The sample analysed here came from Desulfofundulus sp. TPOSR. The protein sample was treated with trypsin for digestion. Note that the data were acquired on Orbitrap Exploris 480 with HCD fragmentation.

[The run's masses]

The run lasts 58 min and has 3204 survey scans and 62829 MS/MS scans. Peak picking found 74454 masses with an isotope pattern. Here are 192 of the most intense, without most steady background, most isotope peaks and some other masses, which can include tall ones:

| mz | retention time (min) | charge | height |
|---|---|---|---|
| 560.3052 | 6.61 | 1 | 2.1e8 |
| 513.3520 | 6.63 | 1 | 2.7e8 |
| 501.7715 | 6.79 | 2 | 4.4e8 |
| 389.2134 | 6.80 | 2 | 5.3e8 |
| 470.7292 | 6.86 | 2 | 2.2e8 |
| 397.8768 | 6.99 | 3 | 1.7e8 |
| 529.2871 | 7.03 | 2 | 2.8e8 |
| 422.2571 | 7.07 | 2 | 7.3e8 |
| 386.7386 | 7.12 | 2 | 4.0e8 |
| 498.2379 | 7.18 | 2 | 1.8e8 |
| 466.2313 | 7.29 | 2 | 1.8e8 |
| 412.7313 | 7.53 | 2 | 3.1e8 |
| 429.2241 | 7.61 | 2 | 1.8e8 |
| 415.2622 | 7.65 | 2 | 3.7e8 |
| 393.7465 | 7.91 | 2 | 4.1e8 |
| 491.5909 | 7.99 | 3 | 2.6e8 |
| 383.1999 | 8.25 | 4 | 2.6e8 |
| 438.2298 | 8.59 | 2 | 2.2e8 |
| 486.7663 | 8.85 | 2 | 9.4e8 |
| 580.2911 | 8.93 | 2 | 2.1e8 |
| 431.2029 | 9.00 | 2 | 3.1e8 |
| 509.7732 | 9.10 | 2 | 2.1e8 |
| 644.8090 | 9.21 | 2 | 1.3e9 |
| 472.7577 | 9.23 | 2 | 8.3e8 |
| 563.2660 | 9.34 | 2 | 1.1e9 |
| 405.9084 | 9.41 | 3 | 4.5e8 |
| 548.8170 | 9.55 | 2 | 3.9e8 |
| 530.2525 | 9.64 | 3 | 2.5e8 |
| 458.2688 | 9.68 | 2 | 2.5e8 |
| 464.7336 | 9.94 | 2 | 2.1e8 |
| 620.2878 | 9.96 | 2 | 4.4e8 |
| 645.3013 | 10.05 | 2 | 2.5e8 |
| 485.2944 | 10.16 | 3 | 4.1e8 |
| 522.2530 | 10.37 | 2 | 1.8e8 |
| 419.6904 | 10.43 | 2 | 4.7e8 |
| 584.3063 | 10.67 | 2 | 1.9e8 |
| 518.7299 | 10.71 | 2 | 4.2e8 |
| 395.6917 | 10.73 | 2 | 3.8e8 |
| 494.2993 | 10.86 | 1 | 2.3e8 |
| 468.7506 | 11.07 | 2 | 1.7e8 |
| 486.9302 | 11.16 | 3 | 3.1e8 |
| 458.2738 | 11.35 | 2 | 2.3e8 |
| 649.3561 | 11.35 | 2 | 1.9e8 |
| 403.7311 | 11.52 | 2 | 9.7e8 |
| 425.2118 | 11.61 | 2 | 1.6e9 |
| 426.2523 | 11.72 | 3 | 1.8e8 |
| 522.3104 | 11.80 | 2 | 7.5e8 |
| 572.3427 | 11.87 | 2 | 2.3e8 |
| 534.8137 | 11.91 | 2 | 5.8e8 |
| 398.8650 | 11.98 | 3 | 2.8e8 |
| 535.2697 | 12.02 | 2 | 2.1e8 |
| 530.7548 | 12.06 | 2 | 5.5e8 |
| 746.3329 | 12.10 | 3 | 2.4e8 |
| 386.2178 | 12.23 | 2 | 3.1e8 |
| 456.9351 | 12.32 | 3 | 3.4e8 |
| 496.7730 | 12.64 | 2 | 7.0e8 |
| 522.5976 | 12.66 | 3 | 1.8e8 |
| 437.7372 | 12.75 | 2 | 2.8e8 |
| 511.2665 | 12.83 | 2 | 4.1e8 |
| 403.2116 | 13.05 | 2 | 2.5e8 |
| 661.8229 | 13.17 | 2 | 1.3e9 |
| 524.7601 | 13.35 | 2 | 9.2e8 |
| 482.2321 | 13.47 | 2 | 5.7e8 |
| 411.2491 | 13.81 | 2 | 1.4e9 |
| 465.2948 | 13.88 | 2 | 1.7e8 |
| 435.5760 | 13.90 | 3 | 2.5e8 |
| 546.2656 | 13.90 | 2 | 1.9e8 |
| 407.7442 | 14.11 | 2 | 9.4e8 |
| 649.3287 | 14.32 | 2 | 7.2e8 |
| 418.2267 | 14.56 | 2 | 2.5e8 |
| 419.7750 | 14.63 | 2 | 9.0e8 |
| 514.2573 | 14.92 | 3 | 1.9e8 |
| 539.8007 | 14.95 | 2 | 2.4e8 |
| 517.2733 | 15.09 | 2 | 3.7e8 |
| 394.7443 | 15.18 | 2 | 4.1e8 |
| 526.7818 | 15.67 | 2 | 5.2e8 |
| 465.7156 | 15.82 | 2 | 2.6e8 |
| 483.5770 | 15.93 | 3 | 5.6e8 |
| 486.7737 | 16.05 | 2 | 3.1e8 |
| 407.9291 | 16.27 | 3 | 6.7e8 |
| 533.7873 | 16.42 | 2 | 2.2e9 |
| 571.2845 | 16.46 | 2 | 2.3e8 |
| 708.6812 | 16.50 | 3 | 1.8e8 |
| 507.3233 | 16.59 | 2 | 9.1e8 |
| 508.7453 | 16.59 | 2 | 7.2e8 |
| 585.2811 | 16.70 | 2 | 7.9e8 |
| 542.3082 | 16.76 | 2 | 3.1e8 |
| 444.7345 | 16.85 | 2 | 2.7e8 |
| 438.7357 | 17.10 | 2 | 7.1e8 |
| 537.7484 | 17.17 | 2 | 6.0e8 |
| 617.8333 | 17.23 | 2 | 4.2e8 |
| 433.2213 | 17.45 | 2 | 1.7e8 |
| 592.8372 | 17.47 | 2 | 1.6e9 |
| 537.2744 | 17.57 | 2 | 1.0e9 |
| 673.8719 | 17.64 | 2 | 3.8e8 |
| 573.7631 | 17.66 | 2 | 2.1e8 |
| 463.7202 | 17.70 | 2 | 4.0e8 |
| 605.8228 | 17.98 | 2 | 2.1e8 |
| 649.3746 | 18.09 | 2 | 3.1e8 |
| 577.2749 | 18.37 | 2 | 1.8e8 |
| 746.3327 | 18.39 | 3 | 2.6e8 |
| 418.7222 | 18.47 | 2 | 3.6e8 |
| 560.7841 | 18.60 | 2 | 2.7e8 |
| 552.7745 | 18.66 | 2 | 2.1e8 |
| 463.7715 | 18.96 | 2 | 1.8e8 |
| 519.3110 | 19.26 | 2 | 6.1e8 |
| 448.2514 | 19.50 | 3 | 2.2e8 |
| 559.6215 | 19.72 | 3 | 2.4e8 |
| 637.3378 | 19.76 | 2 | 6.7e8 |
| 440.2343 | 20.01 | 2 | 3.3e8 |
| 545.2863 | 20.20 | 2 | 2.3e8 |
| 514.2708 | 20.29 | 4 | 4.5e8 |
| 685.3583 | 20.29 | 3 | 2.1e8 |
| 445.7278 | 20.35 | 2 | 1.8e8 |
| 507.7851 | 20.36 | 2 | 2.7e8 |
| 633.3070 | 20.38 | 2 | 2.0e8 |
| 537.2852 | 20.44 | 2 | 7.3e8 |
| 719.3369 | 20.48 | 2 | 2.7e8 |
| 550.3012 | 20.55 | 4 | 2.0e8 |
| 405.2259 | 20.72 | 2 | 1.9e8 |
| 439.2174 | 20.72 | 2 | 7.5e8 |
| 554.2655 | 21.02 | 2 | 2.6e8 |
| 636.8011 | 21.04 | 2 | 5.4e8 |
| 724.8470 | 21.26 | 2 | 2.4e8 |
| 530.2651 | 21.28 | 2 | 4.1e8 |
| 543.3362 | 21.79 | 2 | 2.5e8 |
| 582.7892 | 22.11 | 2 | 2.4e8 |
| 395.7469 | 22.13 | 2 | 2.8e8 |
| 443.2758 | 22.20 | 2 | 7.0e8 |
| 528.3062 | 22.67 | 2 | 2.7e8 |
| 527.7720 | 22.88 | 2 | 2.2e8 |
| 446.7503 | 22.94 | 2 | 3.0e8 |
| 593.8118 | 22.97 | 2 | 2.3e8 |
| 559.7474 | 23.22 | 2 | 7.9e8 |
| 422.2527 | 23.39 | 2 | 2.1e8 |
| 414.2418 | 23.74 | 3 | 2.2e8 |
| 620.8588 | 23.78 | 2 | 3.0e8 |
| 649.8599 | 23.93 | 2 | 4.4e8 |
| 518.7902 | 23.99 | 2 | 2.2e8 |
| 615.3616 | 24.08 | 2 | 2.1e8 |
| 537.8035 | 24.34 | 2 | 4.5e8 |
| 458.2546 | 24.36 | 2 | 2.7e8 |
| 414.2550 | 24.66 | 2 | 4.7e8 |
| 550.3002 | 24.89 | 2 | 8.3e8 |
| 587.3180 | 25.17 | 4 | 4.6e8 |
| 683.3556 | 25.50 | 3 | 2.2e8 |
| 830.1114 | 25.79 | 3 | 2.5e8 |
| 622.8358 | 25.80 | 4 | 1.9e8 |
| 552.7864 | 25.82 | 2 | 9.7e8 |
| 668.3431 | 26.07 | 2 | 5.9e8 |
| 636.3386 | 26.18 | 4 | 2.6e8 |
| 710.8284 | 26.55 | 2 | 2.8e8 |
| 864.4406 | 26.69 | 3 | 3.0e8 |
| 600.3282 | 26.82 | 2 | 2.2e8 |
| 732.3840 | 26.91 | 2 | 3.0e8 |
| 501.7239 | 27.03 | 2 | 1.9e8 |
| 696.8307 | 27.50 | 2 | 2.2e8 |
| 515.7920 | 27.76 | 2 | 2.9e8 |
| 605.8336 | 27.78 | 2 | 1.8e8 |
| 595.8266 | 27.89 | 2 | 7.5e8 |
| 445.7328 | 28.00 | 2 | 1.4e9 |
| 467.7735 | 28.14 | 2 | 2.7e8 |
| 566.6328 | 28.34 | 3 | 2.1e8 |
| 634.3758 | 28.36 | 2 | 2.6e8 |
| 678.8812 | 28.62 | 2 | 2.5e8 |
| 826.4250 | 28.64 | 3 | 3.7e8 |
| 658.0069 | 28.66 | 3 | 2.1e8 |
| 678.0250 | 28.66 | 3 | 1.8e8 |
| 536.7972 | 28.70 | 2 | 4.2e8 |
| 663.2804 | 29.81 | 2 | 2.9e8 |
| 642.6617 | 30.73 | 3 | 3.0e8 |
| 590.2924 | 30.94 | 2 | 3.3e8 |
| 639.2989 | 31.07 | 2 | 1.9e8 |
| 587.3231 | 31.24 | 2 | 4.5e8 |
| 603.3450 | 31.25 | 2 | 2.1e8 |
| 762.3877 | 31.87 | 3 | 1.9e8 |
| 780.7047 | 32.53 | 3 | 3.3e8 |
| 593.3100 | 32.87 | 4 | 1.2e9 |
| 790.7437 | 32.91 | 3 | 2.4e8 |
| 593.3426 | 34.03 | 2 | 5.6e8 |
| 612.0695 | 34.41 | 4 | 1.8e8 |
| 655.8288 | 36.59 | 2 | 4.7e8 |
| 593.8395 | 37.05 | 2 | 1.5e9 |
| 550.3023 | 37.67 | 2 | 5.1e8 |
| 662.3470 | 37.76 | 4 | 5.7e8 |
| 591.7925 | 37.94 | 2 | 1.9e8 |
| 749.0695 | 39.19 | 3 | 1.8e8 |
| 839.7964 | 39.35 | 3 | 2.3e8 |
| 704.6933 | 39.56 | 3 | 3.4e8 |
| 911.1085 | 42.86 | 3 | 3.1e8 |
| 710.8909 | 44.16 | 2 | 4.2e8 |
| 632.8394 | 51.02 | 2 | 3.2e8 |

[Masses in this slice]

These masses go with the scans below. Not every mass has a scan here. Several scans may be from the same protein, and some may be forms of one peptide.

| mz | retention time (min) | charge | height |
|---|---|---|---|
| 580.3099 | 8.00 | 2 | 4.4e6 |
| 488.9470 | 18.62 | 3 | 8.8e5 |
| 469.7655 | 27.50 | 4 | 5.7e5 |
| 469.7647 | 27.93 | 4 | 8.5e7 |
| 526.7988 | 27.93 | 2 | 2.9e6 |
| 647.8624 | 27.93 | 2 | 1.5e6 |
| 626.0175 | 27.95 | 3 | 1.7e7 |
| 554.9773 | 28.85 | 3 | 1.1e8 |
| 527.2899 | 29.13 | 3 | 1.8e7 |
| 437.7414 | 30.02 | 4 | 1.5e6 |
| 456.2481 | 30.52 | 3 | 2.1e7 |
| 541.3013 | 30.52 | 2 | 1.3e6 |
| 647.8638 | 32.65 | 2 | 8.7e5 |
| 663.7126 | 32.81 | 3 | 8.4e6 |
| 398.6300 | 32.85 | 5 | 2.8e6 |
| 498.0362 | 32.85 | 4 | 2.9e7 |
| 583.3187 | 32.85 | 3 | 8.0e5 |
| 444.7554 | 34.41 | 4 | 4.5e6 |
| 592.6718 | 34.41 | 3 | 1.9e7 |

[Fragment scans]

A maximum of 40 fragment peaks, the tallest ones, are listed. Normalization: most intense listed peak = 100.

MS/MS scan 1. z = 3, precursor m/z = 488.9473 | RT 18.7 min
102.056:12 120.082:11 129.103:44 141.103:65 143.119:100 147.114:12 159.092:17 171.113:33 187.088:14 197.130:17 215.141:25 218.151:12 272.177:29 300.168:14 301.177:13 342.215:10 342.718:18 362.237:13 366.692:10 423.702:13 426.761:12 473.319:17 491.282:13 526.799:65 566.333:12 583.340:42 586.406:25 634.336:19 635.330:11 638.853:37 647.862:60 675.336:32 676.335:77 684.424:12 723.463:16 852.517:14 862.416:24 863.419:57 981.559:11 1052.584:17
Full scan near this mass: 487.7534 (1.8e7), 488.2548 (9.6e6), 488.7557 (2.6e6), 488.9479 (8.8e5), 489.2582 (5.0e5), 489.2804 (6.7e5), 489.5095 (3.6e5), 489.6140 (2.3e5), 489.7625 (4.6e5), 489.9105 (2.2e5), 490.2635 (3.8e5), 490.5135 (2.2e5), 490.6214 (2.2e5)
Likeliest peptide: AVEIAEEHLLKGR (prob. 99%)
Fragment ions: [(102.056, "immonium E"), (143.119, "a2"), (171.113, "b2"), (362.237, "y6(2+)"), (426.761, "y7(2+)"), (473.319, "y4"), (491.282, "y8(2+)"), (526.799, "y9(2+)"), (583.340, "y10(2+)"), (586.406, "y5"), (638.853, "y11-H2O(2+)"), (647.862, "y11(2+)"), (723.463, "y6"), (852.517, "y7"), (981.559, "y8"), (1052.584, "y9")]

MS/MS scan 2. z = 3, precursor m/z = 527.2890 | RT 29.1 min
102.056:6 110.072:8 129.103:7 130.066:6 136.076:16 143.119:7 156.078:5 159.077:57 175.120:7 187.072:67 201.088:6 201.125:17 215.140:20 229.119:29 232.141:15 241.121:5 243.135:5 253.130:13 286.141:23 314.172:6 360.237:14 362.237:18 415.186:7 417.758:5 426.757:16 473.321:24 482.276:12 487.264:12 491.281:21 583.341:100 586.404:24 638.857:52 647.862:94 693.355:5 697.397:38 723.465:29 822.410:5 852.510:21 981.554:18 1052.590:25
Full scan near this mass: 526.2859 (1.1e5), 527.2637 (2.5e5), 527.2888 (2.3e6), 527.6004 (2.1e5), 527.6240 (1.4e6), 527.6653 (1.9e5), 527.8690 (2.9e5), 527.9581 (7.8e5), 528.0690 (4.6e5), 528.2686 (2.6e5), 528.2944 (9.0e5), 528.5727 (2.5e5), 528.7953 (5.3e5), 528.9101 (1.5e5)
Relative to scan 1, the neutral mass is about 115.03 Da heavier. Recurring here: that scan's y6(2+), y7, y7(2+), y8, y8(2+), y9, y10(2+) and y11(2+). Shifted by that mass: scan 1's b2 to 286.141 (b3 here).
Likeliest peptide: DAVEIAEEHLLKGR (prob. 99%)
Fragment ions: [(102.056, "immonium E"), (110.072, "immonium H"), (159.077, "a2"), (175.120, "y1"), (187.072, "b2"), (201.088, "internal AE"), (201.125, "internal VE-CO"), (215.140, "internal EI-CO"), (229.119, "internal VE"), (232.141, "y2"), (243.135, "internal EI"), (286.141, "b3"), (314.172, "internal EIA"), (360.237, "y3"), (362.237, "y6(2+)"), (415.186, "b4"), (426.757, "y7(2+)"), (473.321, "y4"), (482.276, "y8-H2O(2+)"), (491.281, "y8(2+)"), (583.341, "y10(2+)"), (586.404, "y5"), (638.857, "y11-H2O(2+)"), (647.862, "y11(2+)"), (697.397, "y12(2+)"), (723.465, "y6"), (852.510, "y7"), (981.554, "y8"), (1052.590, "y9")]

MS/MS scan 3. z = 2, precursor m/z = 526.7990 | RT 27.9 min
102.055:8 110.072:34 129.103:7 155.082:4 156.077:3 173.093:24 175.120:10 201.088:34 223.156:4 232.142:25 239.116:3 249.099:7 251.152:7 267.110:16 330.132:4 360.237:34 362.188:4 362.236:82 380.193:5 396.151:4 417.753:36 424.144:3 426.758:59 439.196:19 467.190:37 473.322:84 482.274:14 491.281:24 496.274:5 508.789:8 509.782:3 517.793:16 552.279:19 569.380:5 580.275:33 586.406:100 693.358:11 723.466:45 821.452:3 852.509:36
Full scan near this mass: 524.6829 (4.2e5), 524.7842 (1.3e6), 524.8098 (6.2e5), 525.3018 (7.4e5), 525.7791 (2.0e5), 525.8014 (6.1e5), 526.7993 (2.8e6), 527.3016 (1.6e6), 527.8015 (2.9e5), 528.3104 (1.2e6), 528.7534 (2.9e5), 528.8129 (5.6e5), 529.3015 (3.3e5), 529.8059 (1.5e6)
Compared with scan 1, this peptide measures about 412.24 Da lighter. The peaks in common include that scan's y4, y5, y6, y6(2+), y7, y7(2+) and y8(2+).
Likeliest peptide: AEEHLLKGR (prob. 99%)
Fragment ions: [(102.055, "immonium E"), (110.072, "immonium H"), (173.093, "a2"), (175.120, "y1"), (201.088, "b2"), (223.156, "internal HL-CO"), (232.142, "y2"), (239.116, "internal EH-CO"), (249.099, "internal EH-H2O"), (251.152, "internal HL"), (267.110, "internal EH"), (330.132, "b3"), (360.237, "y3"), (362.236, "y6(2+)"), (380.193, "internal EHL"), (396.151, "internal EEH"), (417.753, "y7-H2O(2+)"), (426.758, "y7(2+)"), (439.196, "a4"), (467.190, "b4"), (473.322, "y4"), (482.274, "y8-H2O(2+)"), (491.281, "y8(2+)"), (517.793, "p-H2O(2+)"), (552.279, "a5"), (569.380, "y5-NH3"), (580.275, "b5"), (586.406, "y5"), (693.358, "b6"), (723.466, "y6"), (821.452, "b7"), (852.509, "y7")]

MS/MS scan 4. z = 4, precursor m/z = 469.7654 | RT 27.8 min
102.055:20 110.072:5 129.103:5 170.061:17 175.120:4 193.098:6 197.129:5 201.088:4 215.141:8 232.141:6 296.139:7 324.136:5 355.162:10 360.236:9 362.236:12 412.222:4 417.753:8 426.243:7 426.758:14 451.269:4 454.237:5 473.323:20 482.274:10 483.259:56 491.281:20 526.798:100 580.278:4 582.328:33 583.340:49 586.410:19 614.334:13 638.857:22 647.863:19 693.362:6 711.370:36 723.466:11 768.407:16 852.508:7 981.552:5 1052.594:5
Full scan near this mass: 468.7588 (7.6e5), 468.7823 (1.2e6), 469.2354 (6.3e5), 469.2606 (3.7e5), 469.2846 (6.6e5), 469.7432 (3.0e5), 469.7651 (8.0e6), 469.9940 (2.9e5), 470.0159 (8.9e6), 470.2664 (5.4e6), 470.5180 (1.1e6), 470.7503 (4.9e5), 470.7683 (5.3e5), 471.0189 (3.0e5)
Compared with scan 2, this peptide measures about 296.19 Da heavier. Recurring here: scan 2's y6(2+), y7, y7(2+), y8, y8(2+), y9, y10(2+) and y11(2+). Shifted by that mass: that scan's b2 to 483.259 (b5 here), b3 to 582.328 (b6 here), b4 to 711.370 (b7 here).
Likeliest peptide: KPADAVEIAEEHLLKGR (prob. 99%)
Fragment ions: [(102.055, "immonium E"), (110.072, "immonium H"), (175.120, "y1"), (201.088, "internal AE"), (232.141, "y2"), (355.162, "internal PADA"), (360.236, "y3"), (362.236, "y6(2+)"), (412.222, "b4"), (417.753, "y7-H2O(2+)"), (426.758, "y7(2+)"), (473.323, "y4"), (482.274, "y8-H2O(2+)"), (483.259, "b5"), (491.281, "y8(2+)"), (526.798, "y9(2+)"), (582.328, "b6"), (583.340, "y10(2+)"), (586.410, "y5"), (638.857, "y11-H2O(2+)"), (647.863, "y11(2+)"), (693.362, "b7-H2O"), (711.370, "b7"), (723.466, "y6"), (852.508, "y7"), (981.552, "y8"), (1052.594, "y9")]

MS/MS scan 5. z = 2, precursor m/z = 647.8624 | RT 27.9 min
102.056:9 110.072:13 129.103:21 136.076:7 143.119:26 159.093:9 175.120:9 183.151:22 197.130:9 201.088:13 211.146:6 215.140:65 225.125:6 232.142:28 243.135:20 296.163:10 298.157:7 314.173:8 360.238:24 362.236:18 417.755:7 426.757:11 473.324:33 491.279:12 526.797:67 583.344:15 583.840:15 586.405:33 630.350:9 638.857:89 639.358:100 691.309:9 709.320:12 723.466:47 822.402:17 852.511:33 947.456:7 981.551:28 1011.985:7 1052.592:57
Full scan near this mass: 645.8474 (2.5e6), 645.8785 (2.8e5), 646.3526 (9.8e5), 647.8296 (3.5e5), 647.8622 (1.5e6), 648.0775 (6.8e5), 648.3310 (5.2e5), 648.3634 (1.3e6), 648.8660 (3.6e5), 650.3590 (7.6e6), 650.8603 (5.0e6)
Compared with scan 1, the neutral mass is about 170.11 Da lighter. Shared peaks include scan 1's y6(2+), y7, y7(2+), y8, y8(2+), y9, y9(2+) and y10(2+).
Likeliest peptide: EIAEEHLLKGR (prob. 99%)
Fragment ions: [(102.056, "a1"), (110.072, "immonium H"), (175.120, "y1"), (201.088, "internal AE"), (215.140, "a2"), (225.125, "b2-H2O"), (232.142, "y2"), (243.135, "b2"), (296.163, "b3-H2O"), (314.173, "b3"), (360.238, "y3"), (362.236, "y6(2+)"), (417.755, "y7-H2O(2+)"), (426.757, "y7(2+)"), (473.324, "y4"), (491.279, "y8(2+)"), (526.797, "y9(2+)"), (583.344, "y10(2+)"), (586.405, "y5"), (638.857, "p-H2O(2+)"), (639.358, "p-NH3(2+)"), (691.309, "b6-H2O"), (709.320, "b6"), (723.466, "y6"), (822.402, "b7"), (852.511, "y7"), (981.551, "y8"), (1052.592, "y9")]

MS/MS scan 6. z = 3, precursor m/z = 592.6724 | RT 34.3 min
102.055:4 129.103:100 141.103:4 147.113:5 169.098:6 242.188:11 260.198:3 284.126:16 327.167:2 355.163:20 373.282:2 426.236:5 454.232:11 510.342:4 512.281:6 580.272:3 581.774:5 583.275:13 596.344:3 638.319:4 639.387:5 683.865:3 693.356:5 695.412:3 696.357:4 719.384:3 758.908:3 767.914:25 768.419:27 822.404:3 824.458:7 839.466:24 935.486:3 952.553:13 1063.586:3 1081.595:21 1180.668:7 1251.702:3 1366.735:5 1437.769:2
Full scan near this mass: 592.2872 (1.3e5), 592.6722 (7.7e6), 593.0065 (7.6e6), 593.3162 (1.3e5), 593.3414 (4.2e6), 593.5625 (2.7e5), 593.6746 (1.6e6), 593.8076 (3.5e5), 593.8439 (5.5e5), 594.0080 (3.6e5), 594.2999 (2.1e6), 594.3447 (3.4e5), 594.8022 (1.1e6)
Likeliest peptide: LKPADAVEIAEEHLLK (prob. 99%)
Fragment ions: [(102.055, "immonium E"), (129.103, "y1-H2O"), (141.103, "internal PA-CO"), (147.113, "y1"), (169.098, "internal PA"), (242.188, "b2"), (260.198, "y2"), (284.126, "internal PAD"), (355.163, "internal PADA"), (373.282, "y3"), (454.232, "internal PADAV"), (510.342, "y4"), (512.281, "y14(3+)"), (583.275, "internal PADAVE"), (596.344, "b6"), (639.387, "y5"), (683.865, "y12(2+)"), (693.356, "b13-H2O(2+)"), (695.412, "b7"), (719.384, "y13(2+)"), (758.908, "b14(2+)"), (767.914, "y14(2+)"), (768.419, "y14(2+) 13C"), (824.458, "b8"), (839.466, "y7"), (952.553, "y8"), (1063.586, "y9-H2O"), (1081.595, "y9"), (1180.668, "y10"), (1251.702, "y11"), (1366.735, "y12"), (1437.769, "y13")]

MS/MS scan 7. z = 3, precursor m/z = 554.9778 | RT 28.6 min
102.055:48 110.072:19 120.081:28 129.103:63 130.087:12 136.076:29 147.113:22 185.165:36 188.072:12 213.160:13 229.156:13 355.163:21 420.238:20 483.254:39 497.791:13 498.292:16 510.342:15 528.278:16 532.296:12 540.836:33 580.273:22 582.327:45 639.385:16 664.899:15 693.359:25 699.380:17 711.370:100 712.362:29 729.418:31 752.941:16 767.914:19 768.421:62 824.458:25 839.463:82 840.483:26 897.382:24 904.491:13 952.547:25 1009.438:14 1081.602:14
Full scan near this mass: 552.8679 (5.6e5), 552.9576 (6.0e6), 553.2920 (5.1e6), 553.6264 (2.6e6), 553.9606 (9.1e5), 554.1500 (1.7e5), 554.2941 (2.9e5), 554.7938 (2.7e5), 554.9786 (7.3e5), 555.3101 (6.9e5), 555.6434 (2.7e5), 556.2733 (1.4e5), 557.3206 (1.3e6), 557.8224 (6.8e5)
Relative to scan 6, the neutral mass is about 113.08 Da lighter. Shared peaks include scan 6's y1, y4, y5, y7, y8, y9 and y14(2+). Shifted by that mass: scan 6's b6 to 483.254 (b5 here), b7 to 582.327 (b6 here), b8 to 711.370 (b7 here).
Likeliest peptide: KPADAVEIAEEHLLK (prob. 99%)
Fragment ions: [(102.055, "immonium E"), (110.072, "immonium H"), (129.103, "y1-H2O"), (130.087, "y1-NH3"), (147.113, "y1"), (355.163, "internal PADA"), (420.238, "y7(2+)"), (483.254, "b5"), (510.342, "y4"), (532.296, "y9-H2O(2+)"), (582.327, "b6"), (639.385, "y5"), (693.359, "b7-H2O"), (711.370, "b7"), (767.914, "y14(2+)"), (768.421, "y6"), (824.458, "b8"), (839.463, "y7"), (952.547, "y8"), (1081.602, "y9")]

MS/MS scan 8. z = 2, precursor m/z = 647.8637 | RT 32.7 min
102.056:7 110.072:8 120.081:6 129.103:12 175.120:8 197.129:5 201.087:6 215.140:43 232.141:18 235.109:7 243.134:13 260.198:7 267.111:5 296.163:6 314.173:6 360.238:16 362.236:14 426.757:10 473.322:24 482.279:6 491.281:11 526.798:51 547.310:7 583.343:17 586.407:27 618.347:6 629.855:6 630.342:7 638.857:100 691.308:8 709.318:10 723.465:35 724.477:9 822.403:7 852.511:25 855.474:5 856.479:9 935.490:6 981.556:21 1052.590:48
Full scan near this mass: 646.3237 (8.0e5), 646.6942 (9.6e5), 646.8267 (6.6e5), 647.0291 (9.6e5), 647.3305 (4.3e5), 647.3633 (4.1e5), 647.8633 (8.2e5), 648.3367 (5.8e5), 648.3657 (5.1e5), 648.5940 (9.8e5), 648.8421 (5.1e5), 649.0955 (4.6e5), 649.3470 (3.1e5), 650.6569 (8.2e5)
The same precursor as scan 5, but 5 min later. Shared peaks include scan 5's y6(2+), y7, y7(2+), y8, y8(2+), y9, y9(2+) and y10(2+).
Likeliest peptide: EIAEEHLLKGR (prob. 99%)
Fragment ions: [(102.056, "a1"), (110.072, "immonium H"), (175.120, "y1"), (201.087, "internal AE"), (215.140, "a2"), (232.141, "y2"), (243.134, "b2"), (267.111, "internal EH"), (296.163, "b3-H2O"), (314.173, "b3"), (360.238, "y3"), (362.236, "y6(2+)"), (426.757, "y7(2+)"), (473.322, "y4"), (482.279, "y8-H2O(2+)"), (491.281, "y8(2+)"), (526.798, "y9(2+)"), (583.343, "y10(2+)"), (586.407, "y5"), (638.857, "p-H2O(2+)"), (691.308, "b6-H2O"), (709.318, "b6"), (723.465, "y6"), (822.403, "b7"), (852.511, "y7"), (935.490, "b8"), (981.556, "y8"), (1052.590, "y9")]

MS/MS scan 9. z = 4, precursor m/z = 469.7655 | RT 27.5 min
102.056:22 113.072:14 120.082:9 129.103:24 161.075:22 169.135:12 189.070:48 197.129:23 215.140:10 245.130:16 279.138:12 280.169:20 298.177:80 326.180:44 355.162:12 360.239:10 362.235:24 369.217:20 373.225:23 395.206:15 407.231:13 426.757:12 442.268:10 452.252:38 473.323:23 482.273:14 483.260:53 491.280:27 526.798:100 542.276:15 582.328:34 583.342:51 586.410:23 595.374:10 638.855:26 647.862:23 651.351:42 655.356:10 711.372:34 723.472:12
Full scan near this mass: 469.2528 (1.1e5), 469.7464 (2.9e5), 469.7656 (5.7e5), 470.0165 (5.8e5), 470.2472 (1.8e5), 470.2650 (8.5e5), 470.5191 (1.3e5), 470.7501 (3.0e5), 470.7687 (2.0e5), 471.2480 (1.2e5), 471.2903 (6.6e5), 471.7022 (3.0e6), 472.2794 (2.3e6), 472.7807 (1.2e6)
The same precursor as scan 4 and at about the same time. The peaks in common include scan 4's y5, y6, y6(2+), y7(2+), y8(2+), y9(2+), y10(2+) and y11(2+).
Likeliest peptide: KPADAVEIAEEHLLKGR (prob. 99%)
Fragment ions: [(102.056, "immonium E"), (280.169, "b3-NH3"), (355.162, "internal PADA"), (360.239, "y3"), (362.235, "y6(2+)"), (426.757, "y7(2+)"), (473.323, "y4"), (482.273, "y8-H2O(2+)"), (483.260, "b5"), (491.280, "y8(2+)"), (526.798, "y9(2+)"), (582.328, "b6"), (583.342, "y10(2+)"), (586.410, "y5"), (638.855, "y11-H2O(2+)"), (647.862, "y11(2+)"), (711.372, "b7"), (723.472, "y6")]

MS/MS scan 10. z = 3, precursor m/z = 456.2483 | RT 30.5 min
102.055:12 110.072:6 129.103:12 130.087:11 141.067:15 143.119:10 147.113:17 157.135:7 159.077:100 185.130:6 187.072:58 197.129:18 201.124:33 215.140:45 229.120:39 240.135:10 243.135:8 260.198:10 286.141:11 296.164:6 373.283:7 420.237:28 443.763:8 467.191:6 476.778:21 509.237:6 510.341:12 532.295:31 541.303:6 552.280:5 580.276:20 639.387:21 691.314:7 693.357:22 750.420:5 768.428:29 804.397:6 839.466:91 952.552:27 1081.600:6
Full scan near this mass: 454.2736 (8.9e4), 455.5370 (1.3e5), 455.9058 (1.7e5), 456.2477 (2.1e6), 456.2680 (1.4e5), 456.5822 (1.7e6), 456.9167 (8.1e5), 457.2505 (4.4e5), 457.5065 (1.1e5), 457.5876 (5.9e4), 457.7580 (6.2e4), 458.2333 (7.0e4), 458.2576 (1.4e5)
Compared with scan 2, this peptide measures about 213.12 Da lighter. Shared peaks include that scan's b2 and b3. Shifted by that mass: scan 2's y3 to 147.113 (y1 here), y4 to 260.198 (y2 here), y5 to 373.283 (y3 here), y6 to 510.341 (y4 here), y7 to 639.387 (y5 here).
Likeliest peptide: DAVEIAEEHLLK (prob. 99%)
Fragment ions: [(102.055, "immonium E"), (110.072, "immonium H"), (129.103, "y1-H2O"), (130.087, "y1-NH3"), (147.113, "y1"), (157.135, "internal IA-CO"), (159.077, "a2"), (185.130, "internal IA"), (187.072, "b2"), (201.124, "internal VE-CO"), (215.140, "internal EI-CO"), (229.120, "internal VE"), (243.135, "internal EI"), (260.198, "y2"), (286.141, "b3"), (373.283, "y3"), (420.237, "y7(2+)"), (467.191, "internal AEEH"), (476.778, "y8(2+)"), (509.237, "internal EEHL"), (510.341, "y4"), (532.295, "y9-H2O(2+)"), (541.303, "y9(2+)"), (639.387, "y5"), (750.420, "y6-H2O"), (768.428, "y6"), (839.466, "y7"), (952.552, "y8"), (1081.600, "y9")]

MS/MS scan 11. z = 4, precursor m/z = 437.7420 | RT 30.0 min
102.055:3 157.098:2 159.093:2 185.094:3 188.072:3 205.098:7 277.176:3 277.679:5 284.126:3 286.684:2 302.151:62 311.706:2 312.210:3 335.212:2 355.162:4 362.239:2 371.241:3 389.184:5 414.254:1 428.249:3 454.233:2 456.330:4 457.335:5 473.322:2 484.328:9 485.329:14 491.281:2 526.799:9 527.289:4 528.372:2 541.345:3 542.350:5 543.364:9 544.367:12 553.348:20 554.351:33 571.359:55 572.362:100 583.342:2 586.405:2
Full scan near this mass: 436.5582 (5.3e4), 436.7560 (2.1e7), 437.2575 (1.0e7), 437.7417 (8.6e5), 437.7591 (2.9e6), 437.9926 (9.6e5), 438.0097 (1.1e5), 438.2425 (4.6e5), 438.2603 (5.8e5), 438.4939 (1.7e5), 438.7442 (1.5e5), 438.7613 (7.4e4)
Compared with scan 4, the neutral mass is about 128.09 Da lighter. Shared peaks include scan 4's y4, y5, y6(2+), y8(2+), y9(2+) and y10(2+). Moved by the same mass: that scan's b4 to 284.126 (b3 here), b5 to 355.162 (b4 here), b6 to 454.233 (b5 here).
Likeliest peptide: PADAVEIAEEHLLKGR (prob. 90%)
Fragment ions: [(102.055, "immonium E"), (284.126, "b3"), (355.162, "b4"), (362.239, "y6(2+)"), (454.233, "b5"), (473.322, "y4"), (491.281, "y8(2+)"), (526.799, "y9(2+)"), (527.289, "y14(3+)"), (583.342, "y10(2+)"), (586.405, "y5")]

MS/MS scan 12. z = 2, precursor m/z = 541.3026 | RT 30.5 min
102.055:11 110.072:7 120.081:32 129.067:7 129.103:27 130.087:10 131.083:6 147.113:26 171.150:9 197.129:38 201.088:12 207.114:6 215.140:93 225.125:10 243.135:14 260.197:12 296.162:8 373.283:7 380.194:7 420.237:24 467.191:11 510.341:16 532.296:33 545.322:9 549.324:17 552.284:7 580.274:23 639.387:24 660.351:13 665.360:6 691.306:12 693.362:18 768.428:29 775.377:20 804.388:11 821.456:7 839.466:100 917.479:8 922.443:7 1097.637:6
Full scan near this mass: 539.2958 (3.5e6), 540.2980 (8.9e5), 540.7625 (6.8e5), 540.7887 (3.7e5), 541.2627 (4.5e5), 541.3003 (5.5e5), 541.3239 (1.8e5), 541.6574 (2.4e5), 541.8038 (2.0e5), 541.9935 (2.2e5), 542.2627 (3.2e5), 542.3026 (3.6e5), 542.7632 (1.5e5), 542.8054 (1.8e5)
Compared with scan 5, the neutral mass is about 213.12 Da lighter. The peaks in common include that scan's b2. Moved by the same mass: that scan's y3 to 147.113 (y1 here), y4 to 260.197 (y2 here), y5 to 373.283 (y3 here), y6 to 510.341 (y4 here), y7 to 639.387 (y5 here).
Likeliest peptide: EIAEEHLLK (prob. 99%)
Fragment ions: [(102.055, "a1"), (110.072, "immonium H"), (129.103, "y1-H2O"), (130.087, "y1-NH3"), (147.113, "y1"), (201.088, "internal AE"), (215.140, "a2"), (225.125, "b2-H2O"), (243.135, "b2"), (260.197, "y2"), (296.162, "b3-H2O"), (373.283, "y3"), (380.194, "internal EHL"), (420.237, "y7(2+)"), (467.191, "internal AEEH"), (510.341, "y4"), (532.296, "p-H2O(2+)"), (639.387, "y5"), (691.306, "b6-H2O"), (768.428, "y6"), (804.388, "b7-H2O"), (821.456, "y7-H2O"), (839.466, "y7"), (917.479, "b8-H2O")]

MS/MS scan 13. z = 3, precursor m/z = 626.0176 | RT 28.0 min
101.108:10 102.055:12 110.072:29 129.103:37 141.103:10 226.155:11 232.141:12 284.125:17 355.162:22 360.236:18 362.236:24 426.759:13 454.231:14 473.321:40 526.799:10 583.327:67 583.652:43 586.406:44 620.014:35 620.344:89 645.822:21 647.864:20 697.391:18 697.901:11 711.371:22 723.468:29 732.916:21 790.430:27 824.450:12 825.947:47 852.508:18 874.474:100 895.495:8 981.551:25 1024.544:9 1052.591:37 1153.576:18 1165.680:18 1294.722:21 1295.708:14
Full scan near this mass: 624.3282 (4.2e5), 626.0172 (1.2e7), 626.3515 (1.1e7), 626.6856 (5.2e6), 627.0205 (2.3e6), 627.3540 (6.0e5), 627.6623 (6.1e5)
Same neutral mass as scan 4, at another charge and at about the same time. The peaks in common include that scan's y6, y6(2+), y7, y7(2+), y8, y9, y9(2+) and y11(2+).
Likeliest peptide: KPADAVEIAEEHLLKGR (prob. 99%)
Fragment ions: [(101.108, "a1"), (102.055, "immonium E"), (110.072, "immonium H"), (226.155, "b2"), (232.141, "y2"), (284.125, "internal PAD"), (355.162, "internal PADA"), (360.236, "y3"), (362.236, "y6(2+)"), (426.759, "y7(2+)"), (454.231, "internal PADAV"), (473.321, "y4"), (526.799, "y9(2+)"), (586.406, "y5"), (620.014, "p-H2O(3+)"), (620.344, "p-NH3(3+)"), (645.822, "b12(2+)"), (647.864, "y11(2+)"), (697.391, "y12(2+)"), (711.371, "b7"), (723.468, "y6"), (732.916, "y13(2+)"), (790.430, "y14(2+)"), (824.450, "b8"), (825.947, "y15(2+)"), (852.508, "y7"), (874.474, "y16(2+)"), (895.495, "b9"), (981.551, "y8"), (1024.544, "b10"), (1052.591, "y9"), (1153.576, "b11"), (1165.680, "y10"), (1294.722, "y11")]

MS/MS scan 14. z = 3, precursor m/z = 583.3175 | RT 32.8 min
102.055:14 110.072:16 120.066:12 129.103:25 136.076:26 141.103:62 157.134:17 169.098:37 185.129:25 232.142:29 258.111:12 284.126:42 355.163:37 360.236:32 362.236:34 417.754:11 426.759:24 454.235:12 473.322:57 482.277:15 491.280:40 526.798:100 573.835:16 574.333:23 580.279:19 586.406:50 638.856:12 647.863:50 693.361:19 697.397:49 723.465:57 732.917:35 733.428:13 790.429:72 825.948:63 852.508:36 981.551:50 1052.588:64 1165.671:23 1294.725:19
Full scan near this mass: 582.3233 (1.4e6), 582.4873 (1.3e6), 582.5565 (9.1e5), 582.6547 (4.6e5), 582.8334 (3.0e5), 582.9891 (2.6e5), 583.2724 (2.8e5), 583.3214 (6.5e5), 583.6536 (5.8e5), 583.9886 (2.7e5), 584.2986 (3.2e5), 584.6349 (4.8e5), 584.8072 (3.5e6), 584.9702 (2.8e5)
The same neutral mass as scan 11, in a different charge state, but 3 min later. Recurring here: that scan's b3, b4, b5, y4, y5, y6(2+), y8(2+) and y9(2+).
Likeliest peptide: PADAVEIAEEHLLKGR (prob. 99%)
Fragment ions: [(102.055, "immonium E"), (110.072, "immonium H"), (141.103, "a2"), (157.134, "internal IA-CO"), (169.098, "b2"), (185.129, "internal IA"), (232.142, "y2"), (258.111, "internal ADA"), (284.126, "b3"), (355.163, "b4"), (360.236, "y3"), (362.236, "y6(2+)"), (417.754, "y7-H2O(2+)"), (426.759, "y7(2+)"), (454.235, "b5"), (473.322, "y4"), (482.277, "y8-H2O(2+)"), (491.280, "y8(2+)"), (526.798, "y9(2+)"), (574.333, "y10-H2O(2+)"), (586.406, "y5"), (638.856, "y11-H2O(2+)"), (647.863, "y11(2+)"), (697.397, "y12(2+)"), (723.465, "y6"), (732.917, "y13(2+)"), (790.429, "y14(2+)"), (825.948, "y15(2+)"), (852.508, "y7"), (981.551, "y8"), (1052.588, "y9"), (1165.671, "y10"), (1294.725, "y11")]

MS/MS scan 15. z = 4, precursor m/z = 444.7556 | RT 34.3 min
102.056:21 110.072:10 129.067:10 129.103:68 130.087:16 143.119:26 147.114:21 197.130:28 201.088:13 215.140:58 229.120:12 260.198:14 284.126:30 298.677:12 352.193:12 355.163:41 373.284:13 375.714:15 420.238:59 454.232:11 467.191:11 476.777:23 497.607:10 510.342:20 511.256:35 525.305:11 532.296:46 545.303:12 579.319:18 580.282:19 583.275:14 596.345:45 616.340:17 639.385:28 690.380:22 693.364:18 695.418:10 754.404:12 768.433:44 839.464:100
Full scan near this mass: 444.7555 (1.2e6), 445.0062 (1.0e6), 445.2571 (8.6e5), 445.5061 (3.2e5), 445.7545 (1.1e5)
The same neutral mass as scan 6, at another charge and at about the same time. Shared peaks include scan 6's b6, b7, y1, y2, y3, y4, y5 and y7.
Likeliest peptide: LKPADAVEIAEEHLLK (prob. 99%)
Fragment ions: [(102.056, "immonium E"), (110.072, "immonium H"), (129.103, "y1-H2O"), (130.087, "y1-NH3"), (147.114, "y1"), (197.130, "b4-NH3(2+)"), (201.088, "internal AE"), (229.120, "internal VE"), (260.198, "y2"), (284.126, "internal PAD"), (298.677, "b6(2+)"), (355.163, "internal PADA"), (373.284, "y3"), (375.714, "y6-H2O(2+)"), (420.238, "y7(2+)"), (454.232, "internal PADAV"), (467.191, "internal AEEH"), (476.777, "y8(2+)"), (510.342, "y4"), (525.305, "b5"), (532.296, "y9-H2O(2+)"), (579.319, "b6-NH3"), (583.275, "internal PADAVE"), (596.345, "b6"), (639.385, "y5"), (693.364, "b13-H2O(2+)"), (695.418, "b7"), (768.433, "y6"), (839.464, "y7")]

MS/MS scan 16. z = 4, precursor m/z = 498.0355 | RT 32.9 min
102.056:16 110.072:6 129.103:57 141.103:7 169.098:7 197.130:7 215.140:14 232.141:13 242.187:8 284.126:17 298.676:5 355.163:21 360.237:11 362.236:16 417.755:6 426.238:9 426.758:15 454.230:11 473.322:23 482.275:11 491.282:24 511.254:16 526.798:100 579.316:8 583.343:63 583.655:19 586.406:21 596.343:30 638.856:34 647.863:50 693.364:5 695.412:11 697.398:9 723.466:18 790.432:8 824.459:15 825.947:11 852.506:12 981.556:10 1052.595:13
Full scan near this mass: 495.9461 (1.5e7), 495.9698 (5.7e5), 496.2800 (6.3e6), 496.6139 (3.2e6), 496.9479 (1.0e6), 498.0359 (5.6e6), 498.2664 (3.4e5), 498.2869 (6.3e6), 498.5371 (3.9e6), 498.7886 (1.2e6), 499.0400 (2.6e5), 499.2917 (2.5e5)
Against scan 9, this peptide measures about 113.08 Da heavier. Shared peaks include that scan's y5, y6, y6(2+), y7(2+), y8(2+), y9(2+), y10(2+) and y11(2+). Shifted by that mass: scan 9's b5 to 596.343 (b6 here), b6 to 695.412 (b7 here), b7 to 824.459 (b8 here).
Likeliest peptide: LKPADAVEIAEEHLLKGR (prob. 98%)
Fragment ions: [(102.056, "immonium E"), (110.072, "immonium H"), (141.103, "internal PA-CO"), (169.098, "internal PA"), (197.130, "b4-NH3(2+)"), (232.141, "y2"), (242.187, "b2"), (284.126, "internal PAD"), (298.676, "b6(2+)"), (355.163, "internal PADA"), (360.237, "y3"), (362.236, "y6(2+)"), (417.755, "y7-H2O(2+)"), (426.758, "y7(2+)"), (454.230, "internal PADAV"), (473.322, "y4"), (482.275, "y8-H2O(2+)"), (491.282, "y8(2+)"), (526.798, "y9(2+)"), (579.316, "b6-NH3"), (583.343, "y10(2+)"), (586.406, "y5"), (596.343, "b6"), (638.856, "y11-H2O(2+)"), (647.863, "y11(2+)"), (693.364, "b13-H2O(2+)"), (695.412, "b7"), (697.398, "y12(2+)"), (723.466, "y6"), (790.432, "y14(2+)"), (824.459, "b8"), (825.947, "y15(2+)"), (852.506, "y7"), (981.556, "y8"), (1052.595, "y9")]

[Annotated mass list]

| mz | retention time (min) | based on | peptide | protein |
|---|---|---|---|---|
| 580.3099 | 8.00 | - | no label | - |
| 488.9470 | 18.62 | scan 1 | AVEIAEEHLLKGR | NAD(P)-dependent iron-only hydrogenase diaphorase component flavoprotein (A0A1M6EML6) |
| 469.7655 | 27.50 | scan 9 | KPADAVEIAEEHLLKGR | NAD(P)-dependent iron-only hydrogenase diaphorase component flavoprotein (A0A1M6EML6) |
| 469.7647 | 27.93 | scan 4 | KPADAVEIAEEHLLKGR | NAD(P)-dependent iron-only hydrogenase diaphorase component flavoprotein (A0A1M6EML6) |
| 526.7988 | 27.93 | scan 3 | AEEHLLKGR | NAD(P)-dependent iron-only hydrogenase diaphorase component flavoprotein (A0A1M6EML6) |
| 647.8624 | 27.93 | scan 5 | EIAEEHLLKGR | NAD(P)-dependent iron-only hydrogenase diaphorase component flavoprotein (A0A1M6EML6) |
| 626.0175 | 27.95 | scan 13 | KPADAVEIAEEHLLKGR | NAD(P)-dependent iron-only hydrogenase diaphorase component flavoprotein (A0A1M6EML6) |
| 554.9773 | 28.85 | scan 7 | KPADAVEIAEEHLLK | NAD(P)-dependent iron-only hydrogenase diaphorase component flavoprotein (A0A1M6EML6) |
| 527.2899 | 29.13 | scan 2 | DAVEIAEEHLLKGR | NAD(P)-dependent iron-only hydrogenase diaphorase component flavoprotein (A0A1M6EML6) |
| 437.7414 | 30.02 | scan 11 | PADAVEIAEEHLLKGR | NAD(P)-dependent iron-only hydrogenase diaphorase component flavoprotein (A0A1M6EML6) |
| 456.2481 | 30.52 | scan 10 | DAVEIAEEHLLK | NAD(P)-dependent iron-only hydrogenase diaphorase component flavoprotein (A0A1M6EML6) |
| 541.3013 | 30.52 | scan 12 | EIAEEHLLK | NAD(P)-dependent iron-only hydrogenase diaphorase component flavoprotein (A0A1M6EML6) |
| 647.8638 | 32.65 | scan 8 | EIAEEHLLKGR | NAD(P)-dependent iron-only hydrogenase diaphorase component flavoprotein (A0A1M6EML6) |
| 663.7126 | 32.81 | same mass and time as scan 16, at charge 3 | LKPADAVEIAEEHLLKGR | NAD(P)-dependent iron-only hydrogenase diaphorase component flavoprotein (A0A1M6EML6) |
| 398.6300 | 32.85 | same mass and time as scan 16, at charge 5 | LKPADAVEIAEEHLLKGR | NAD(P)-dependent iron-only hydrogenase diaphorase component flavoprotein (A0A1M6EML6) |
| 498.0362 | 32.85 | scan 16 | LKPADAVEIAEEHLLKGR | NAD(P)-dependent iron-only hydrogenase diaphorase component flavoprotein (A0A1M6EML6) |
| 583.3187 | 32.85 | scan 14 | PADAVEIAEEHLLKGR | NAD(P)-dependent iron-only hydrogenase diaphorase component flavoprotein (A0A1M6EML6) |
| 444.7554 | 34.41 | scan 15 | LKPADAVEIAEEHLLK | NAD(P)-dependent iron-only hydrogenase diaphorase component flavoprotein (A0A1M6EML6) |
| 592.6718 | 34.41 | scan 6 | LKPADAVEIAEEHLLK | NAD(P)-dependent iron-only hydrogenase diaphorase component flavoprotein (A0A1M6EML6) |

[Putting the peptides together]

- Scans 1, 2, 3, 4, 5, 6, 7, 8, 9, 10, 11, 12, 13, 14, 15 and 16: 11 peptides of NAD(P)-dependent iron-only hydrogenase diaphorase component flavoprotein (SAMN02745219_01251, A0A1M6EML6, Desulfofundulus thermosubterraneus). These scans cover residues 70-87 of its 597 residues.